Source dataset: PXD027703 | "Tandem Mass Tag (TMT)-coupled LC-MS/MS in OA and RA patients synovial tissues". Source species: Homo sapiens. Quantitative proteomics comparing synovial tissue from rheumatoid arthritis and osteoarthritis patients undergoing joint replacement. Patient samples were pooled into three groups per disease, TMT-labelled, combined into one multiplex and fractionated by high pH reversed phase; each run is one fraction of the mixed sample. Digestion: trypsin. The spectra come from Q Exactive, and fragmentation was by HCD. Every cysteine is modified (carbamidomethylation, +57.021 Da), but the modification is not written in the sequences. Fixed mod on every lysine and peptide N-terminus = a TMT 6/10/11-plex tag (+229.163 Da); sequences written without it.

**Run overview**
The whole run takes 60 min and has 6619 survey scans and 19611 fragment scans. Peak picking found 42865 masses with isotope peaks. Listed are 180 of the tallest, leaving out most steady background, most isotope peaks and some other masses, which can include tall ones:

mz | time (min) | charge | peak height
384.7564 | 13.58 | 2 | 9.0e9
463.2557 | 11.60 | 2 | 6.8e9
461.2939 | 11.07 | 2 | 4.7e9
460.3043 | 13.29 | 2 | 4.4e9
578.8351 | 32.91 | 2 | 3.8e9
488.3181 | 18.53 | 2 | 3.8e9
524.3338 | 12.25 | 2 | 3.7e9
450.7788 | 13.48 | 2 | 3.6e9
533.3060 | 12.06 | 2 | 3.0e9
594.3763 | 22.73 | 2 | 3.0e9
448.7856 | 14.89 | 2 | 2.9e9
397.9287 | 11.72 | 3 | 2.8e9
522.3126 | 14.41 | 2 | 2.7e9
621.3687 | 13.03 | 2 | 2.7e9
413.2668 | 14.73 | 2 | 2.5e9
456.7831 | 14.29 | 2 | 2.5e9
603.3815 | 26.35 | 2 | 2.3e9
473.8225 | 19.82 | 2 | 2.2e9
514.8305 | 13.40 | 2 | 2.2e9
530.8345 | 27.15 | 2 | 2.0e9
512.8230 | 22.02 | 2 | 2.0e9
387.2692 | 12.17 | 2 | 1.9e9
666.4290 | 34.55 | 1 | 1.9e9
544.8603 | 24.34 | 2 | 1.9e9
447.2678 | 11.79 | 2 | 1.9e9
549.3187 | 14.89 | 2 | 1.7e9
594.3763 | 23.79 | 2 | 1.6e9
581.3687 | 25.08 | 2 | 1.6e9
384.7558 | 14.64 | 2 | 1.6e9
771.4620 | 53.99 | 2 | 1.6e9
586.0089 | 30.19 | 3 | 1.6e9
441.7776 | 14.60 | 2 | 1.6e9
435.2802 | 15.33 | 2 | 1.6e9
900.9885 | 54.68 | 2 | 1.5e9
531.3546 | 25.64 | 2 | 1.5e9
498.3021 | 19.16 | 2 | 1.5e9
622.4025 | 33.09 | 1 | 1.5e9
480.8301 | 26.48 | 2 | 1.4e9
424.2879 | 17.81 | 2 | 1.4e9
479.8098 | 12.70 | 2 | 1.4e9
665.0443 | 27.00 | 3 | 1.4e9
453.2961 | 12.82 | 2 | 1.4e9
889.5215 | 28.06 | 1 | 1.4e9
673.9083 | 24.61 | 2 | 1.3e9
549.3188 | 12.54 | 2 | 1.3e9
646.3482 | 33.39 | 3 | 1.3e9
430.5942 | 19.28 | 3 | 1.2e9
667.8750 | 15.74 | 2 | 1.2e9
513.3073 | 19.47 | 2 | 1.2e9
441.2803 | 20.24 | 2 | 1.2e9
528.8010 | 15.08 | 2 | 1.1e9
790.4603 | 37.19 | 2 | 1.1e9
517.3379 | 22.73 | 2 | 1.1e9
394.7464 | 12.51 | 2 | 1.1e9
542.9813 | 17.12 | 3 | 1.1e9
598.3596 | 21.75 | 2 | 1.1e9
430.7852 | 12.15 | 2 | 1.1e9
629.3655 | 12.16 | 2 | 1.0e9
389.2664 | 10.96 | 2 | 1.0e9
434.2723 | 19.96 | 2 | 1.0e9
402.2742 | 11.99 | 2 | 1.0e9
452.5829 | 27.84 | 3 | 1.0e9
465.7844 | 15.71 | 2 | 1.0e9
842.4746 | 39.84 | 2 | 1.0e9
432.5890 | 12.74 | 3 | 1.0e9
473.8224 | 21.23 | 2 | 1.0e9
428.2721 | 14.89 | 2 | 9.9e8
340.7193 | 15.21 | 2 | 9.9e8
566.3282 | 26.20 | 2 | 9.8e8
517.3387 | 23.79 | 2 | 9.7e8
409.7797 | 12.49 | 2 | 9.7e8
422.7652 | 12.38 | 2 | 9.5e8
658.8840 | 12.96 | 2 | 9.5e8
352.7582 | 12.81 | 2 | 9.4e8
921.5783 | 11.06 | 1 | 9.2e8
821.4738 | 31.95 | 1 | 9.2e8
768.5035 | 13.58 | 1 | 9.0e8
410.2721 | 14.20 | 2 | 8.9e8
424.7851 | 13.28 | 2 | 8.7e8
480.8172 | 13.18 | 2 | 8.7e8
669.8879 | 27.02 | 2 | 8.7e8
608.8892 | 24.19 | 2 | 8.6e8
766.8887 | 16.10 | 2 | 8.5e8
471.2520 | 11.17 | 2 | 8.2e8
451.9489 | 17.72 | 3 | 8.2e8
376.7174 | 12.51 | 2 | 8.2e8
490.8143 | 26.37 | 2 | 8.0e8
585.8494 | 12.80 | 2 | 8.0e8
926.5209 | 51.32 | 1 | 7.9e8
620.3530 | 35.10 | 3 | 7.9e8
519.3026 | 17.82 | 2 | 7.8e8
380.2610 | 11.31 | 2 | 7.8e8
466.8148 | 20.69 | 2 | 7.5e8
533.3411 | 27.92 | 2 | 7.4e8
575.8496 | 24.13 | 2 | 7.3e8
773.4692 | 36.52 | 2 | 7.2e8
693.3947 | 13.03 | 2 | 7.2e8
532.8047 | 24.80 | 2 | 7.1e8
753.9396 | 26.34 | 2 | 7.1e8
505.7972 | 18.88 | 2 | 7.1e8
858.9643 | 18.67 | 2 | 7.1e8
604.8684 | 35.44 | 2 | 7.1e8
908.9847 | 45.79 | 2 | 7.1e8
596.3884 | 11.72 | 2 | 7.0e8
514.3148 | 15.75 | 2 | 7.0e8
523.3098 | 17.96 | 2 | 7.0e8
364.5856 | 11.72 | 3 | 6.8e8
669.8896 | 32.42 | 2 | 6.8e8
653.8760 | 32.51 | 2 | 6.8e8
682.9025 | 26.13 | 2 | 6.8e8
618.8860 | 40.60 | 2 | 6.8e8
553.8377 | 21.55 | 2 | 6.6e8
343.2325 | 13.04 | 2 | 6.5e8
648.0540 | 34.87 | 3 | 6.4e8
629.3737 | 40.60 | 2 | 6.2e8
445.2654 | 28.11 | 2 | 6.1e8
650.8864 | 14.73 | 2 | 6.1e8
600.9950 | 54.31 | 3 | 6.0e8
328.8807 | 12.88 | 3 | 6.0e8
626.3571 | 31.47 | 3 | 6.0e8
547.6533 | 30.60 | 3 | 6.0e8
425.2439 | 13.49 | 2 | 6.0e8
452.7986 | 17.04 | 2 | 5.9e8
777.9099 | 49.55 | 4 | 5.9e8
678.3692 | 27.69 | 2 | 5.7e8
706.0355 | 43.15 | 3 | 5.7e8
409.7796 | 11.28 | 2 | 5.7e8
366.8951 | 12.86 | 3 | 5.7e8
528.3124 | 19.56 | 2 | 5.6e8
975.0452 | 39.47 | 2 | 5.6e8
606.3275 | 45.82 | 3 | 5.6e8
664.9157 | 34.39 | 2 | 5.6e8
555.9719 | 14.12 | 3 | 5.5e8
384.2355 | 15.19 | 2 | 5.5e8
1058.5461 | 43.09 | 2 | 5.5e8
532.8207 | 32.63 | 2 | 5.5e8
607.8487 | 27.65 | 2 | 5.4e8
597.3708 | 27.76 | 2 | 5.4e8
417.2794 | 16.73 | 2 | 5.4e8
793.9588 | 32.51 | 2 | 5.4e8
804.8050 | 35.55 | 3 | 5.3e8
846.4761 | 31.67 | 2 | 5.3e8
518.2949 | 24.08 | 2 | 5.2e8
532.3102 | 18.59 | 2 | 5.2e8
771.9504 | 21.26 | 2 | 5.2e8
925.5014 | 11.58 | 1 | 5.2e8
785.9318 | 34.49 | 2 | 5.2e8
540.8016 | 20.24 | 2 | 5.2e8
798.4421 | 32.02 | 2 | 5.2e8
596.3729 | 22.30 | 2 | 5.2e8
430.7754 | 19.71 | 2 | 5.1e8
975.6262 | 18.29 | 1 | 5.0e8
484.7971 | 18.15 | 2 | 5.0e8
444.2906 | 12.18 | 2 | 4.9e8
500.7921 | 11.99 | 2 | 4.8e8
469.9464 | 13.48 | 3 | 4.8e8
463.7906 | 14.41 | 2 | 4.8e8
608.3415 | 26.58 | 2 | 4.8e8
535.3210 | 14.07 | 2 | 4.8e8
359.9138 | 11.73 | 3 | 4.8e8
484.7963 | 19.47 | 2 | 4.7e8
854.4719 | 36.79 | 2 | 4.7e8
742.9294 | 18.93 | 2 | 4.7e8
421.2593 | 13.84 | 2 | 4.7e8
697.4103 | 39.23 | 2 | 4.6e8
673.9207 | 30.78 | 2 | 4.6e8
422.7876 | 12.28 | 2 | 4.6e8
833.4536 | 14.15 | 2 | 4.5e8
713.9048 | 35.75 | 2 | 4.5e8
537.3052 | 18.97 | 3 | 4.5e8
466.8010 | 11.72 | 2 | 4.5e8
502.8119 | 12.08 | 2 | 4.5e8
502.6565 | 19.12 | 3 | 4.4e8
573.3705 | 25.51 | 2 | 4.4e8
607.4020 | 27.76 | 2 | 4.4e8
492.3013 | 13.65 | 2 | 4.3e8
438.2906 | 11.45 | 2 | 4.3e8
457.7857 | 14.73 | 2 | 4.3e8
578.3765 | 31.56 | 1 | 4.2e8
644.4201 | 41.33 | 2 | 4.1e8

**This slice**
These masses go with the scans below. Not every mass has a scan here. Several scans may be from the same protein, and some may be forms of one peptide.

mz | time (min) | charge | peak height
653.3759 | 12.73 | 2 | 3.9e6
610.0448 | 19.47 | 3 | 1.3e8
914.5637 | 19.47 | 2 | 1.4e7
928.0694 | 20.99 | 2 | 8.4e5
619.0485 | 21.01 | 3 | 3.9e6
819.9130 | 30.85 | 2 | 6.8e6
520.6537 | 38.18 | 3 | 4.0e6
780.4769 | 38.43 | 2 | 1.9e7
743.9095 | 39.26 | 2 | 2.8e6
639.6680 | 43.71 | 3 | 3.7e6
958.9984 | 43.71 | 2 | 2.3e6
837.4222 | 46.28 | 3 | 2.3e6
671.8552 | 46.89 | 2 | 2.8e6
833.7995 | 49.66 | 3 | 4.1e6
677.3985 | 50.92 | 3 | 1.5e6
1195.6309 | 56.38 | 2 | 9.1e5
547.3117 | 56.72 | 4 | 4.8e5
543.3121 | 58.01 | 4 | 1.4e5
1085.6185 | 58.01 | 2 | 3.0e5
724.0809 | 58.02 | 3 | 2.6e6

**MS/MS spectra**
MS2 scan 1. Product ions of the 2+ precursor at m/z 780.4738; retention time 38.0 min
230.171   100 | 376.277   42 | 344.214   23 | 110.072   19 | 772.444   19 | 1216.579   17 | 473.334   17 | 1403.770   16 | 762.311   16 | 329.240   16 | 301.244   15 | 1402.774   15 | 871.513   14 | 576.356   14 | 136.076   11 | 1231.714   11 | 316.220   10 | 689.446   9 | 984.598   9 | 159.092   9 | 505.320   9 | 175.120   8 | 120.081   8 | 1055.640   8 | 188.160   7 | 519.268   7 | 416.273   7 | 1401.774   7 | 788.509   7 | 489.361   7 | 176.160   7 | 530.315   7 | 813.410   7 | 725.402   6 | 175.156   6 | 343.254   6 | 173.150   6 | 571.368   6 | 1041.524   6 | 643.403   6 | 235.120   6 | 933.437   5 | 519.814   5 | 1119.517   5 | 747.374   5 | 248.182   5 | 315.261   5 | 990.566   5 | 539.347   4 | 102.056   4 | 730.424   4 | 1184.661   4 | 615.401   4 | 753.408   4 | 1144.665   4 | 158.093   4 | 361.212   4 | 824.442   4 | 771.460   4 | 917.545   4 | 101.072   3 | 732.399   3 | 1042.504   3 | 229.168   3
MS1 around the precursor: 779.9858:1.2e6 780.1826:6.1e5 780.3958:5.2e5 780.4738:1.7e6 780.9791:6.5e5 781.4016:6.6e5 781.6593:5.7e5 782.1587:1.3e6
Fragment matches:
y1 +K 376.277
y2 +E 505.320
y3 +A 576.356
y4 +L 689.446
y5 +V 788.509
y6 +E 917.545
y10 1231.714
b1 +V 329.240
b2 +S 416.273
b4 +GG 530.315
b5 +L 643.403
b6 +E 772.444
b7 +V 871.513
b8 +L 984.598
b9 +A 1055.640
a1 301.244
a5 615.401
E immonium 102.056
whole tag 230.171
Candidate: VSGGLEVLAEK (99%)
Protein: Acidic leucine-rich nuclear phosphoprotein 32 family member A (ANP32A, P39687) (or a close relative)

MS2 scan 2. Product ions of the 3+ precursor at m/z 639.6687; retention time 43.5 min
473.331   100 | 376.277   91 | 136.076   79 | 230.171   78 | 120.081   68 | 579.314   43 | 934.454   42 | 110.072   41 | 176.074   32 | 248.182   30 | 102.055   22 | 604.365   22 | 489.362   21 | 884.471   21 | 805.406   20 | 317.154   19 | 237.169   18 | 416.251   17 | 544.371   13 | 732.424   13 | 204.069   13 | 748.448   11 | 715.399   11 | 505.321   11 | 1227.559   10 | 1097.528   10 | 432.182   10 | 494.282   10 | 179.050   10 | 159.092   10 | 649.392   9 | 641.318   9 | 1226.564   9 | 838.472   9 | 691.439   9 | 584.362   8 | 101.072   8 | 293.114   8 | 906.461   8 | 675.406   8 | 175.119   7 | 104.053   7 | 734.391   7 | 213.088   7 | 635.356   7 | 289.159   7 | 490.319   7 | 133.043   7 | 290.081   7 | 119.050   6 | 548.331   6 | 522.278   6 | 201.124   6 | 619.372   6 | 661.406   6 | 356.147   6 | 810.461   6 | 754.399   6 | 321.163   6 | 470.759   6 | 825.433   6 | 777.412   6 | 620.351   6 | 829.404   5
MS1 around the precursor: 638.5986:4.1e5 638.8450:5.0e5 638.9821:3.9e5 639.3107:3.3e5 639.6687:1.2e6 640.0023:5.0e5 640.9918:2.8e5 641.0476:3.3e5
Fragment matches:
y1 +K 376.277
y2 +P 473.331
y2 2+ 237.169
y3 +A 544.371
y4 +F 691.439
b1 +W 416.251
b2 +Y 579.314
b4 +PE 805.406
b5 +E 934.454
b6 +Y 1097.528
b7 +E 1226.564
a4 777.412
a5 906.461
int. EY 293.114
int. PEE 356.147
E immonium 102.055
F immonium 120.081
Y immonium 136.076
W immonium 159.092
whole tag 230.171
b7 isotope 1227.559
Candidate: WYPEEYEFAPK (99%)
Protein: Oligoribonuclease, mitochondrial (REXO2, Q9Y3B8)
Likely co-fragmented peptide: TYM[+15.9949]LAFDVNDEK (3+, m/z 640.67): b2 494.282, y2 505.321, y3 620.351, b3 641.318, y4 734.391, b4 754.399

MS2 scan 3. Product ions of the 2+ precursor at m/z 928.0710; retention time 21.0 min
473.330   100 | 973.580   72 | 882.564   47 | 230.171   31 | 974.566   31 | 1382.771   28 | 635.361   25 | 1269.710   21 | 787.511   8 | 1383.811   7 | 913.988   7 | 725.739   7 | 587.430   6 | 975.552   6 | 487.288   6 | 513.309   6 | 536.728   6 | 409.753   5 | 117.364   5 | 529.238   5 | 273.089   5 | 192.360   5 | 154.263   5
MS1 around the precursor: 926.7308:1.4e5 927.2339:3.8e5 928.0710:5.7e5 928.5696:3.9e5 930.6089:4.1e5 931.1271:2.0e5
Fragment matches:
y2 +PK 473.330
y6 882.564
b1 +K 587.430
b3 +AE 787.511
b5 +AD 973.580
b5 2+ 487.288
b8 +PQA 1269.710
b8 2+ 635.361
whole tag 230.171
Candidate: KAEADPQAIPK (98%)
Protein: Methyl-CpG-binding protein 2 (MECP2, P51608)

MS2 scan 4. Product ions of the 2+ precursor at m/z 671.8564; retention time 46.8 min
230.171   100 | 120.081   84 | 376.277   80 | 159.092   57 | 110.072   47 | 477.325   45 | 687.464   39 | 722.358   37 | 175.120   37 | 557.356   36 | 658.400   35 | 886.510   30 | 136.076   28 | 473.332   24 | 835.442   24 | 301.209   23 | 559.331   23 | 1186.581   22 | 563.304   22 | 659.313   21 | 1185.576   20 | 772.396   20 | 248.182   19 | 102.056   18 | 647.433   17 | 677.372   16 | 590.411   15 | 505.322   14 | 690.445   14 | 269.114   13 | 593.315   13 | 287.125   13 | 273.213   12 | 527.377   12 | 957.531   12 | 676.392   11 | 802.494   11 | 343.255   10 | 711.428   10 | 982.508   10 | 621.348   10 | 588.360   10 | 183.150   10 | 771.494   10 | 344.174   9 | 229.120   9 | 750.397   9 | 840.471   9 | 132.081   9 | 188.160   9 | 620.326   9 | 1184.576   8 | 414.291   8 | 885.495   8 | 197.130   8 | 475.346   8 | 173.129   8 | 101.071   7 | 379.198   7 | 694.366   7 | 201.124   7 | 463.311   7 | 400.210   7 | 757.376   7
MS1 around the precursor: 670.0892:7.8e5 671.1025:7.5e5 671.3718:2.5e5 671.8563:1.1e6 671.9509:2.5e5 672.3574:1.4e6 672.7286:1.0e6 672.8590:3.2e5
Fragment matches:
y1 +R 175.120
y4 +LFW 621.348
y5 +E 750.397
b1 +A 301.209
b3 +YE 593.315
b4 +E 722.358
b5 +L 835.442
b6 +F 982.508
y2-NH3 344.174
a1 273.213
a4 694.366
E immonium 102.056
F immonium 120.081
Y immonium 136.076
W immonium 159.092
whole tag 230.171
Candidate: AYEELFWR (99%)
Protein: Inactive ubiquitin thioesterase OTULINL (OTULINL, Q9NUU6)

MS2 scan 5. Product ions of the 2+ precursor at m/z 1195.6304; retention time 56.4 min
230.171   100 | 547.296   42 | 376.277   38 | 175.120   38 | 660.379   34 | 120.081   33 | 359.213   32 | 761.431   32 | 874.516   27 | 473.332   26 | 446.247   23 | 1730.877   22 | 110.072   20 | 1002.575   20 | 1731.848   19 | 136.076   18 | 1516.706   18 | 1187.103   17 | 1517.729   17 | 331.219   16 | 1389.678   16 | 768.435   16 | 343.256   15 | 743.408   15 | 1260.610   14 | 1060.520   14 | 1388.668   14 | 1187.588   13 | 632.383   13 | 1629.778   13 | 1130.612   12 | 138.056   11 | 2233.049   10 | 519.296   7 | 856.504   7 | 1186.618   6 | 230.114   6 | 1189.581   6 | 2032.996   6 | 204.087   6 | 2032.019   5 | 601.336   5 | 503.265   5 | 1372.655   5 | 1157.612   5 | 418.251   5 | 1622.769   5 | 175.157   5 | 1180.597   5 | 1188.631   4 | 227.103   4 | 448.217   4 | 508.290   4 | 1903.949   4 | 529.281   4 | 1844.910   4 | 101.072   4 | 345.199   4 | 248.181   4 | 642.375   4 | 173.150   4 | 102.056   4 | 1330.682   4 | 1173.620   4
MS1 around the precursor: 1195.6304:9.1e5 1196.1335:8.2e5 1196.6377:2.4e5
Fragment matches:
y1 +R 175.120
y4 +SFV 508.290
y6 +FL 768.435
y9 +EYE 1189.581
y10 +A 1260.610
y11 +Q 1388.668
y14 +TLQ 1730.877
y17 +STI 2032.019
b1 +E 359.213
b2 +S 446.247
b3 +T 547.296
b4 +I 660.379
b5 +T 761.431
b6 +L 874.516
b7 +Q 1002.575
b8 +Q 1130.612
b10 +AE 1330.682
b3-H2O 529.281
b4-H2O 642.375
b5-H2O 743.408
b6-H2O 856.504
a1 331.219
a2 418.251
a3 519.296
a4 632.383
parent-H2O 2+ 1186.618
parent-NH3 2+ 1187.103
Q immonium 101.072
E immonium 102.056
F immonium 120.081
Y immonium 136.076
whole tag 230.171
y11 isotope 1389.678
Candidate: ESTITLQQAEYEFLSFVR (99%)
Protein: Oligoribonuclease, mitochondrial (REXO2, Q9Y3B8)

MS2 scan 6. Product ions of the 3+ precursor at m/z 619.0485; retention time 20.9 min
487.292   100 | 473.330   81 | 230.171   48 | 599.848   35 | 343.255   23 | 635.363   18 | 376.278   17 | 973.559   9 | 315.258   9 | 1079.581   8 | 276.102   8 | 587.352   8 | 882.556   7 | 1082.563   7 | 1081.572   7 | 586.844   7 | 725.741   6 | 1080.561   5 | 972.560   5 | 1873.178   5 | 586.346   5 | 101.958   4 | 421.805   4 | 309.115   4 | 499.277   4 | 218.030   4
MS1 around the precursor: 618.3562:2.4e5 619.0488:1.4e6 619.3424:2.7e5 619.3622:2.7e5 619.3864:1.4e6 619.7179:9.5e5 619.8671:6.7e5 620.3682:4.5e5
Same neutral mass as scan 3, at another charge and at about the same time. The peaks in common include that scan's b5 2+, b8 2+, y2 and y6.
Fragment matches:
y1 +K 376.278
y2 +P 473.330
y6 882.556
b5 2+ 487.292
b7 2+ +PQ 599.848
b8 2+ +A 635.363
whole tag 230.171
Candidate: KAEADPQAIPK (99%)
Protein: Methyl-CpG-binding protein 2 (MECP2, P51608)

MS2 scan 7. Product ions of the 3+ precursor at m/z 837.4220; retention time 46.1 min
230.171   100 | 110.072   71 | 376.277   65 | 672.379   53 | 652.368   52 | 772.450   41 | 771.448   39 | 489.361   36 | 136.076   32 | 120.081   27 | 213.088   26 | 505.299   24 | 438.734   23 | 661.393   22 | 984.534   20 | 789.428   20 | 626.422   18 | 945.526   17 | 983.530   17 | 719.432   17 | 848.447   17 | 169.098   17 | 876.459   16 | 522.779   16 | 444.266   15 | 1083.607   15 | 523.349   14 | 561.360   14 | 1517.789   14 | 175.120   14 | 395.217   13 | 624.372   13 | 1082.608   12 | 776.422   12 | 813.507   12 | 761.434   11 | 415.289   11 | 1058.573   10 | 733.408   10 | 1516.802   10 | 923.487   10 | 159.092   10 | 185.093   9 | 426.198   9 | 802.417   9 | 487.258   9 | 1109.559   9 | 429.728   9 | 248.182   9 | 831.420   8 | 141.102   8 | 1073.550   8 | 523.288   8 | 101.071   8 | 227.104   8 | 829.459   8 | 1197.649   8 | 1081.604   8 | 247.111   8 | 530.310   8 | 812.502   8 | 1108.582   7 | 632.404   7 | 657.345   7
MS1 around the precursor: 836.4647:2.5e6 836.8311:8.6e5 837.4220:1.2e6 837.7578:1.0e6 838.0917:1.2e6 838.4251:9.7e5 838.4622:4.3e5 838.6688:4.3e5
Fragment matches:
y2 +PM 247.111
y4 +GK 661.393
y5 +D 776.422
y6 +F 923.487
y8 +AD 1109.559
b3 +FGA 505.299
b4 +F 652.368
b5 +H 789.428
b5 2+ 395.217
b6 +S 876.459
b6 2+ 438.734
b7 2+ +P 487.258
b8 2+ +A 522.779
b6-H2O 2+ 429.728
a4 624.372
a5 761.434
parent-H2O 3+ 831.420
H immonium 110.072
F immonium 120.081
whole tag 230.171
Candidate: FGAFHSPALEDADFDGKPM (99%)
Protein: EH domain-containing protein 2 (EHD2, Q9NZN4)

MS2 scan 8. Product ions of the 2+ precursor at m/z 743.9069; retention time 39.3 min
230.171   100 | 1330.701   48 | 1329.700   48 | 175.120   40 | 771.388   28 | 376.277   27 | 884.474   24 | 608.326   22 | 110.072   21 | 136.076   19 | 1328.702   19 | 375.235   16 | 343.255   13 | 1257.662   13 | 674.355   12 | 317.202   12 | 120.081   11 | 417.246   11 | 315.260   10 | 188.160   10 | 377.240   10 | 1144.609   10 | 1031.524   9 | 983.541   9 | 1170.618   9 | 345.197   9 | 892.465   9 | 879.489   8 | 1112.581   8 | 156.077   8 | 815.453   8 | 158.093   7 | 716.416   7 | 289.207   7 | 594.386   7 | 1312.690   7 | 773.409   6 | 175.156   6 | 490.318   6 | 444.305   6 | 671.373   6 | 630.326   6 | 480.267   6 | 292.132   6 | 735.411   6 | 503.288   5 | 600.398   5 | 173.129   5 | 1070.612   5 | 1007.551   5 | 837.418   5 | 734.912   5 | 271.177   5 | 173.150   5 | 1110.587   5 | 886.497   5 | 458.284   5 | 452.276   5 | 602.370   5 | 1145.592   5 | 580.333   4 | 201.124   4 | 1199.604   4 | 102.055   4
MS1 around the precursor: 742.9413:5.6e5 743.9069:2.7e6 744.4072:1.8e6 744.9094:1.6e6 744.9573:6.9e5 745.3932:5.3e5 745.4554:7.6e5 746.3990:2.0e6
Fragment matches:
y1 +R 175.120
y3 +SI 375.235
y7 879.489
y8 +Q 1007.551
y9 +Y 1170.618
b1 +S 317.202
b2 +Y 480.267
b3 +Q 608.326
b4 +Y 771.388
b5 +L 884.474
b6 +V 983.541
b7 +E 1112.581
b8 +S 1199.604
b9 +I 1312.690
y1-NH3 158.093
y2-NH3 271.177
a1 289.207
a2 452.276
a3 580.333
parent-H2O 2+ 734.912
E immonium 102.055
Y immonium 136.076
whole tag 230.171
parent-H2O 2+ isotope 735.411
Candidate: SYQYLVESIR (90%)
Protein: 2-methoxy-6-polyprenyl-1,4-benzoquinol methylase, mitochondrial (COQ5, Q5HYK3)

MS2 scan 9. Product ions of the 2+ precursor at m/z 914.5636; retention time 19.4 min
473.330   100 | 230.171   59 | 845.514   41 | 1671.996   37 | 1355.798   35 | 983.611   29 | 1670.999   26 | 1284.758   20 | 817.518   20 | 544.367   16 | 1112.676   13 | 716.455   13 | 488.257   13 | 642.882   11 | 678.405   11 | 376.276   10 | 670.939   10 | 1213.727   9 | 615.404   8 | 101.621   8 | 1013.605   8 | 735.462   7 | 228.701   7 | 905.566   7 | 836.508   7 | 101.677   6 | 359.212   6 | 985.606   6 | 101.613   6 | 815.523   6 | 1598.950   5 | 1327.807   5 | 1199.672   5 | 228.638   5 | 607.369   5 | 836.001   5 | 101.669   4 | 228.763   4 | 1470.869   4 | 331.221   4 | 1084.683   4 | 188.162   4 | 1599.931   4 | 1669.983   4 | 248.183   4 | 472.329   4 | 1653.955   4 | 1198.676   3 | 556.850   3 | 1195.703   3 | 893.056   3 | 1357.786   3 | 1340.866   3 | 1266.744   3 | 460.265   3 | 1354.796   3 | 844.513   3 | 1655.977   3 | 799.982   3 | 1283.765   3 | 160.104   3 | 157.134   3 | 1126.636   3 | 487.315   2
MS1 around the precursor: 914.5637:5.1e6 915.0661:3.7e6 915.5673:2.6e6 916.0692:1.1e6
Fragment matches:
y1 +K 376.276
y2 +P 473.330
y3 +A 544.367
y4 +A 615.404
y5 +T 716.455
y6 +V 815.523
y8 +PA 983.611
y9 +K 1340.866
y9 2+ 670.939
y10 2+ +E 735.462
b1 +E 359.212
b2 +E 488.257
b3 +K 845.514
b5 +PA 1013.605
b6 +V 1112.676
b7 +T 1213.727
b7 2+ 607.369
b8 +A 1284.758
b8 2+ 642.882
b9 +A 1355.798
b9 2+ 678.405
b7-H2O 1195.703
b8-H2O 1266.744
a1 331.221
a2 460.265
a3 817.518
a5 985.606
a6 1084.683
a9 1327.807
parent-H2O 2+ 905.566
whole tag 230.171
Candidate: EEKPAVTAAPK (99%)
Protein: Alpha-crystallin B chain (CRYAB, P02511)

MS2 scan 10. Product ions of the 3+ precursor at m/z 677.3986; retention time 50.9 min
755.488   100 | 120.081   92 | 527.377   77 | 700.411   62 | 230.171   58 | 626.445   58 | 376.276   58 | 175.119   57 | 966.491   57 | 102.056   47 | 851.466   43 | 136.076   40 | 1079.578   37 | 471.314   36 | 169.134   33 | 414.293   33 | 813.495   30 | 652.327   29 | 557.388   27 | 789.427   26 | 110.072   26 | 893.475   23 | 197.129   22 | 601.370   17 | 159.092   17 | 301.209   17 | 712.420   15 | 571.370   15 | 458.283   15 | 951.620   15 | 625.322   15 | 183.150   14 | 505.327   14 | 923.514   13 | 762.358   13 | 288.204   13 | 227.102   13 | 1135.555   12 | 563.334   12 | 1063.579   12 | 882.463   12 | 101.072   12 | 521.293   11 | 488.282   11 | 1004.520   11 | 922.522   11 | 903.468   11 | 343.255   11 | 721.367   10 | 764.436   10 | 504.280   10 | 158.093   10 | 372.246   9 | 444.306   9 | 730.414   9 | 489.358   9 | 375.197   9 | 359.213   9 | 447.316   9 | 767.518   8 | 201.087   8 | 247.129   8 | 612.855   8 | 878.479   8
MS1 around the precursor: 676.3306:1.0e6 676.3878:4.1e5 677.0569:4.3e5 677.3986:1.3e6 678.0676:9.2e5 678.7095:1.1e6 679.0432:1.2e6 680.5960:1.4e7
Fragment matches:
y1 +R 175.119
y3 +AE 375.197
y4 +L 488.282
y5 +L 601.370
y6 +Y 764.436
y7 +S 851.466
y8 +N[+0.9840] 966.491
y9 +I 1079.578
b1 +A 301.209
b2 +L 414.293
b3 +L 527.377
b4 +V 626.445
b5 +E 755.488
b7 +PV 951.620
y1-NH3 158.093
E immonium 102.056
Y immonium 136.076
whole tag 230.171
Candidate: ALLVEPVIN[+0.9840]SYLLAER (99%)
Protein: Protein-glutamine gamma-glutamyltransferase 2 (TGM2, P21980)

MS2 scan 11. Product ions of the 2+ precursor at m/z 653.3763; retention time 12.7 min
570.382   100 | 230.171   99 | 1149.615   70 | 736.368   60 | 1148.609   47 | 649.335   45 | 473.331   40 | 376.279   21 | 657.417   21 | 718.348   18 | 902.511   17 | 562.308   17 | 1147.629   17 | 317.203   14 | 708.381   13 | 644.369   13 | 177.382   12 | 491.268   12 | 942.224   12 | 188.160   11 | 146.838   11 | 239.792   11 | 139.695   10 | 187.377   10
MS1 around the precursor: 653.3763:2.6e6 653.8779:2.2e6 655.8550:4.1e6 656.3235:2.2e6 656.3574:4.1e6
Fragment matches:
y1 +K 376.279
y2 +P 473.331
y3 +P 570.382
y4 +S 657.417
y7 +SAS 902.511
b1 +S 317.203
b3 +SS 491.268
b4 +A 562.308
b5 +S 649.335
b6 +S 736.368
b6-H2O 718.348
parent-H2O 2+ 644.369
whole tag 230.171
Candidate: SSSASSPPK (99%)
Protein: Methyl-CpG-binding protein 2 (MECP2, P51608)

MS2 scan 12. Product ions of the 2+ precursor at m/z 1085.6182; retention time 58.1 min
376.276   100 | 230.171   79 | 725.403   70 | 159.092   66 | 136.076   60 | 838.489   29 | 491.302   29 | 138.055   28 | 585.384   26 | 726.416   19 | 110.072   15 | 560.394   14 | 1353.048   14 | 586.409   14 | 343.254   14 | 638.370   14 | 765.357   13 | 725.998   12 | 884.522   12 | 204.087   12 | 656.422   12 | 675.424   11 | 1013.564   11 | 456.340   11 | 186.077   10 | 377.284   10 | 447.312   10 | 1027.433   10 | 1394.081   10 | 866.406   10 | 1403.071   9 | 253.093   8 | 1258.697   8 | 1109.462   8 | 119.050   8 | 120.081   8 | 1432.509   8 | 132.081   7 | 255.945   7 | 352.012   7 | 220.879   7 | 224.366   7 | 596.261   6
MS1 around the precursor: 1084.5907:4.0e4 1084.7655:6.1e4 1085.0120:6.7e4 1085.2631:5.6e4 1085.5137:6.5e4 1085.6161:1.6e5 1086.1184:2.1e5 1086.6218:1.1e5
Fragment matches:
y1 +K 376.276
y2 +A 447.312
y3 +I 560.394
y4 +D 675.424
b1 +L 343.254
b2 +L 456.340
b3 +E 585.384
b4 +A 656.422
b6 +LD 884.522
b7 +E 1013.564
H immonium 110.072
whole tag 230.171
Candidate: LLEALDEMLTHDIAK (99%)
Protein: EH domain-containing protein 2 (EHD2, Q9NZN4)

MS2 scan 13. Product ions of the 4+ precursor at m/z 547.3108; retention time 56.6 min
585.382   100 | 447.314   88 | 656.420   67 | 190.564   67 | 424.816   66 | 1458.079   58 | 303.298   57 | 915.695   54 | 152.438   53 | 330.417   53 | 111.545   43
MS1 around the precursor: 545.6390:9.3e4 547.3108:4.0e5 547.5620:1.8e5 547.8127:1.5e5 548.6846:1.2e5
Against scan 12, this peptide measures about 15.99 Da heavier. The peaks in common include scan 12's b3, b4 and y2.
Fragment matches:
y2 +AK 447.314
b3 +LLE 585.382
b4 +A 656.420
Candidate: LLEALDEM[+15.9949]LTHDIAK (60%)
Protein: EH domain-containing protein 2 (EHD2, Q9NZN4), if the peptide is right

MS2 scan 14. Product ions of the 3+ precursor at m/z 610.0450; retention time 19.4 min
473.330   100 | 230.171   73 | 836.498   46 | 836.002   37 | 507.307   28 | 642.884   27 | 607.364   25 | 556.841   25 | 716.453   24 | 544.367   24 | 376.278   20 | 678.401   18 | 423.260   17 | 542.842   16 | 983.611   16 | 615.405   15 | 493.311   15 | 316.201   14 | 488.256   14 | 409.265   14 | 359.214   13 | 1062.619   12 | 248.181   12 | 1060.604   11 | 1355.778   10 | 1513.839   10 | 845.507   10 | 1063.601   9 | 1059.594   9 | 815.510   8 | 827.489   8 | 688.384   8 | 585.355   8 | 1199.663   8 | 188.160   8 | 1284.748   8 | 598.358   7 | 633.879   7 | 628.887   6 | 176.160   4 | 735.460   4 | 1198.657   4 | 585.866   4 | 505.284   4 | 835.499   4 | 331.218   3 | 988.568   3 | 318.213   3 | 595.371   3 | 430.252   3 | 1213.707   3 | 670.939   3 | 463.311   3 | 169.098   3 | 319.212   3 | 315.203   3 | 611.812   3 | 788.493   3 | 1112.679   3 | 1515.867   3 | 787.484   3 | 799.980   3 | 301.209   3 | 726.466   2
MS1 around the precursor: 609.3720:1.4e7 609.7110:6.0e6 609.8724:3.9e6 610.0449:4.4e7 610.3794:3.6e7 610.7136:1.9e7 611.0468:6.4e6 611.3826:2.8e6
Same neutral mass as scan 9, at another charge and at about the same time. The peaks in common include scan 9's y1, y2, y3, y4, y5, y8, y9 2+ and y10 2+.
Fragment matches:
y1 +K 376.278
y2 +P 473.330
y3 +A 544.367
y4 +A 615.405
y5 +T 716.453
y8 +PAV 983.611
y9 2+ +K 670.939
y10 2+ +E 735.460
b1 +E 359.214
b2 +E 488.256
b3 2+ +K 423.260
b5 2+ +PA 507.307
b6 +V 1112.679
b6 2+ 556.841
b7 2+ +T 607.364
b8 +A 1284.748
b8 2+ 642.884
b9 2+ +A 678.401
b7-H2O 2+ 598.358
b8-H2O 2+ 633.879
a1 331.218
int. PA 169.098
whole tag 230.171
Candidate: EEKPAVTAAPK (99%)
Protein: Alpha-crystallin B chain (CRYAB, P02511)

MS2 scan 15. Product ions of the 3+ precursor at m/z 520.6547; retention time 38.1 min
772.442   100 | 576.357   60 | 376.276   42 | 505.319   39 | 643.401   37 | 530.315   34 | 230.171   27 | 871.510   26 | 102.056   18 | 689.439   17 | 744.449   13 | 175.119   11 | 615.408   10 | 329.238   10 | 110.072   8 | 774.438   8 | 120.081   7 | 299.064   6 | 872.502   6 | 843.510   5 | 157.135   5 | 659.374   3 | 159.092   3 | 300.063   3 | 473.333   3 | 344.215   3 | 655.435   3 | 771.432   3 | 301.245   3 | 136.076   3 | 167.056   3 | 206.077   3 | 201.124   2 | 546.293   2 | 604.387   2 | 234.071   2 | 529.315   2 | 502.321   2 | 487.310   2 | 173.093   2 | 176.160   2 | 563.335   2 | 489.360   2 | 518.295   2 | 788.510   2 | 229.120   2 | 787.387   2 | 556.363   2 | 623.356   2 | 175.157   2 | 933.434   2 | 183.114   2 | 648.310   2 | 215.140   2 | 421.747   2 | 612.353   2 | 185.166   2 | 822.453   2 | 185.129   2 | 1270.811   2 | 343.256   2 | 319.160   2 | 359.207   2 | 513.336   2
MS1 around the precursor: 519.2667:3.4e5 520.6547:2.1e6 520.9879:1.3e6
Same neutral mass as scan 1, in a different charge state and at about the same time. Recurring here: scan 1's b5, b6, b7, y1, y2, y3, y4 and y5.
Fragment matches:
y1 +K 376.276
y2 +E 505.319
y3 +A 576.357
y4 +L 689.439
y5 +V 788.510
b1 +V 329.238
b4 +SGG 530.315
b5 +L 643.401
b6 +E 772.442
b7 +V 871.510
y2-H2O 487.310
a1 301.245
a4 502.321
a5 615.408
a6 744.449
a7 843.510
int. LA-CO 157.135
int. LA 185.129
int. EV-CO 201.124
int. EV 229.120
E immonium 102.056
whole tag 230.171
Candidate: VSGGLEVLAEK (99%)
Protein: Acidic leucine-rich nuclear phosphoprotein 32 family member A (ANP32A, P39687) (or a close relative)

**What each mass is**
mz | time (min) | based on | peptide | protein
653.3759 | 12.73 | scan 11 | SSSASSPPK | MECP2
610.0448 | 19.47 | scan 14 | EEKPAVTAAPK | CRYAB
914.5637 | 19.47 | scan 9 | EEKPAVTAAPK | CRYAB
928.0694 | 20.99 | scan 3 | KAEADPQAIPK | MECP2
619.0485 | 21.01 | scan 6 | KAEADPQAIPK | MECP2
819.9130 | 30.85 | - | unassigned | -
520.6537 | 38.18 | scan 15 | VSGGLEVLAEK | ANP32A (or a close relative)
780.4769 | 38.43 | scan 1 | VSGGLEVLAEK | ANP32A (or a close relative)
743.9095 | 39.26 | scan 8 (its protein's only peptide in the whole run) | SYQYLVESIR | COQ5 (rests on one peptide)
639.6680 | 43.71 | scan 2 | WYPEEYEFAPK | REXO2
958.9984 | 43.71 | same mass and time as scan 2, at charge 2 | WYPEEYEFAPK | REXO2
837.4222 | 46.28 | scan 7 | FGAFHSPALEDADFDGKPM | EHD2
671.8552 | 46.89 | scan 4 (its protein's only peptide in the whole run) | AYEELFWR | OTULINL (rests on one peptide)
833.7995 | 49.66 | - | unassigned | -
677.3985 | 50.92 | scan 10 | ALLVEPVIN[+0.9840]SYLLAER | TGM2
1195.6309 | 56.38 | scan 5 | ESTITLQQAEYEFLSFVR | REXO2
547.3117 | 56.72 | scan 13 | LLEALDEM[+15.9949]LTHDIAK (uncertain) | EHD2, if the peptide is right
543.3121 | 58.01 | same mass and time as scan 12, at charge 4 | LLEALDEMLTHDIAK | EHD2
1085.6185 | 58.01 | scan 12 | LLEALDEMLTHDIAK | EHD2
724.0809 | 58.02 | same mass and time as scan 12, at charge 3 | LLEALDEMLTHDIAK | EHD2

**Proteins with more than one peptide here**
- Scans 2 and 5: 2 peptides of Oligoribonuclease, mitochondrial (REXO2, Q9Y3B8). These scans cover residues 112-129 and 179-189 of its 237 residues.
- Scans 3, 6 and 11: 2 peptides of Methyl-CpG-binding protein 2 (MECP2, P51608). These scans cover residues 256-266 and 355-363 of its 486 residues.
- Scans 7 and 12: 2 peptides of EH domain-containing protein 2 (EHD2, Q9NZN4). These scans cover residues 42-60 and 378-392 of its 543 residues. Scan 13 may belong here too.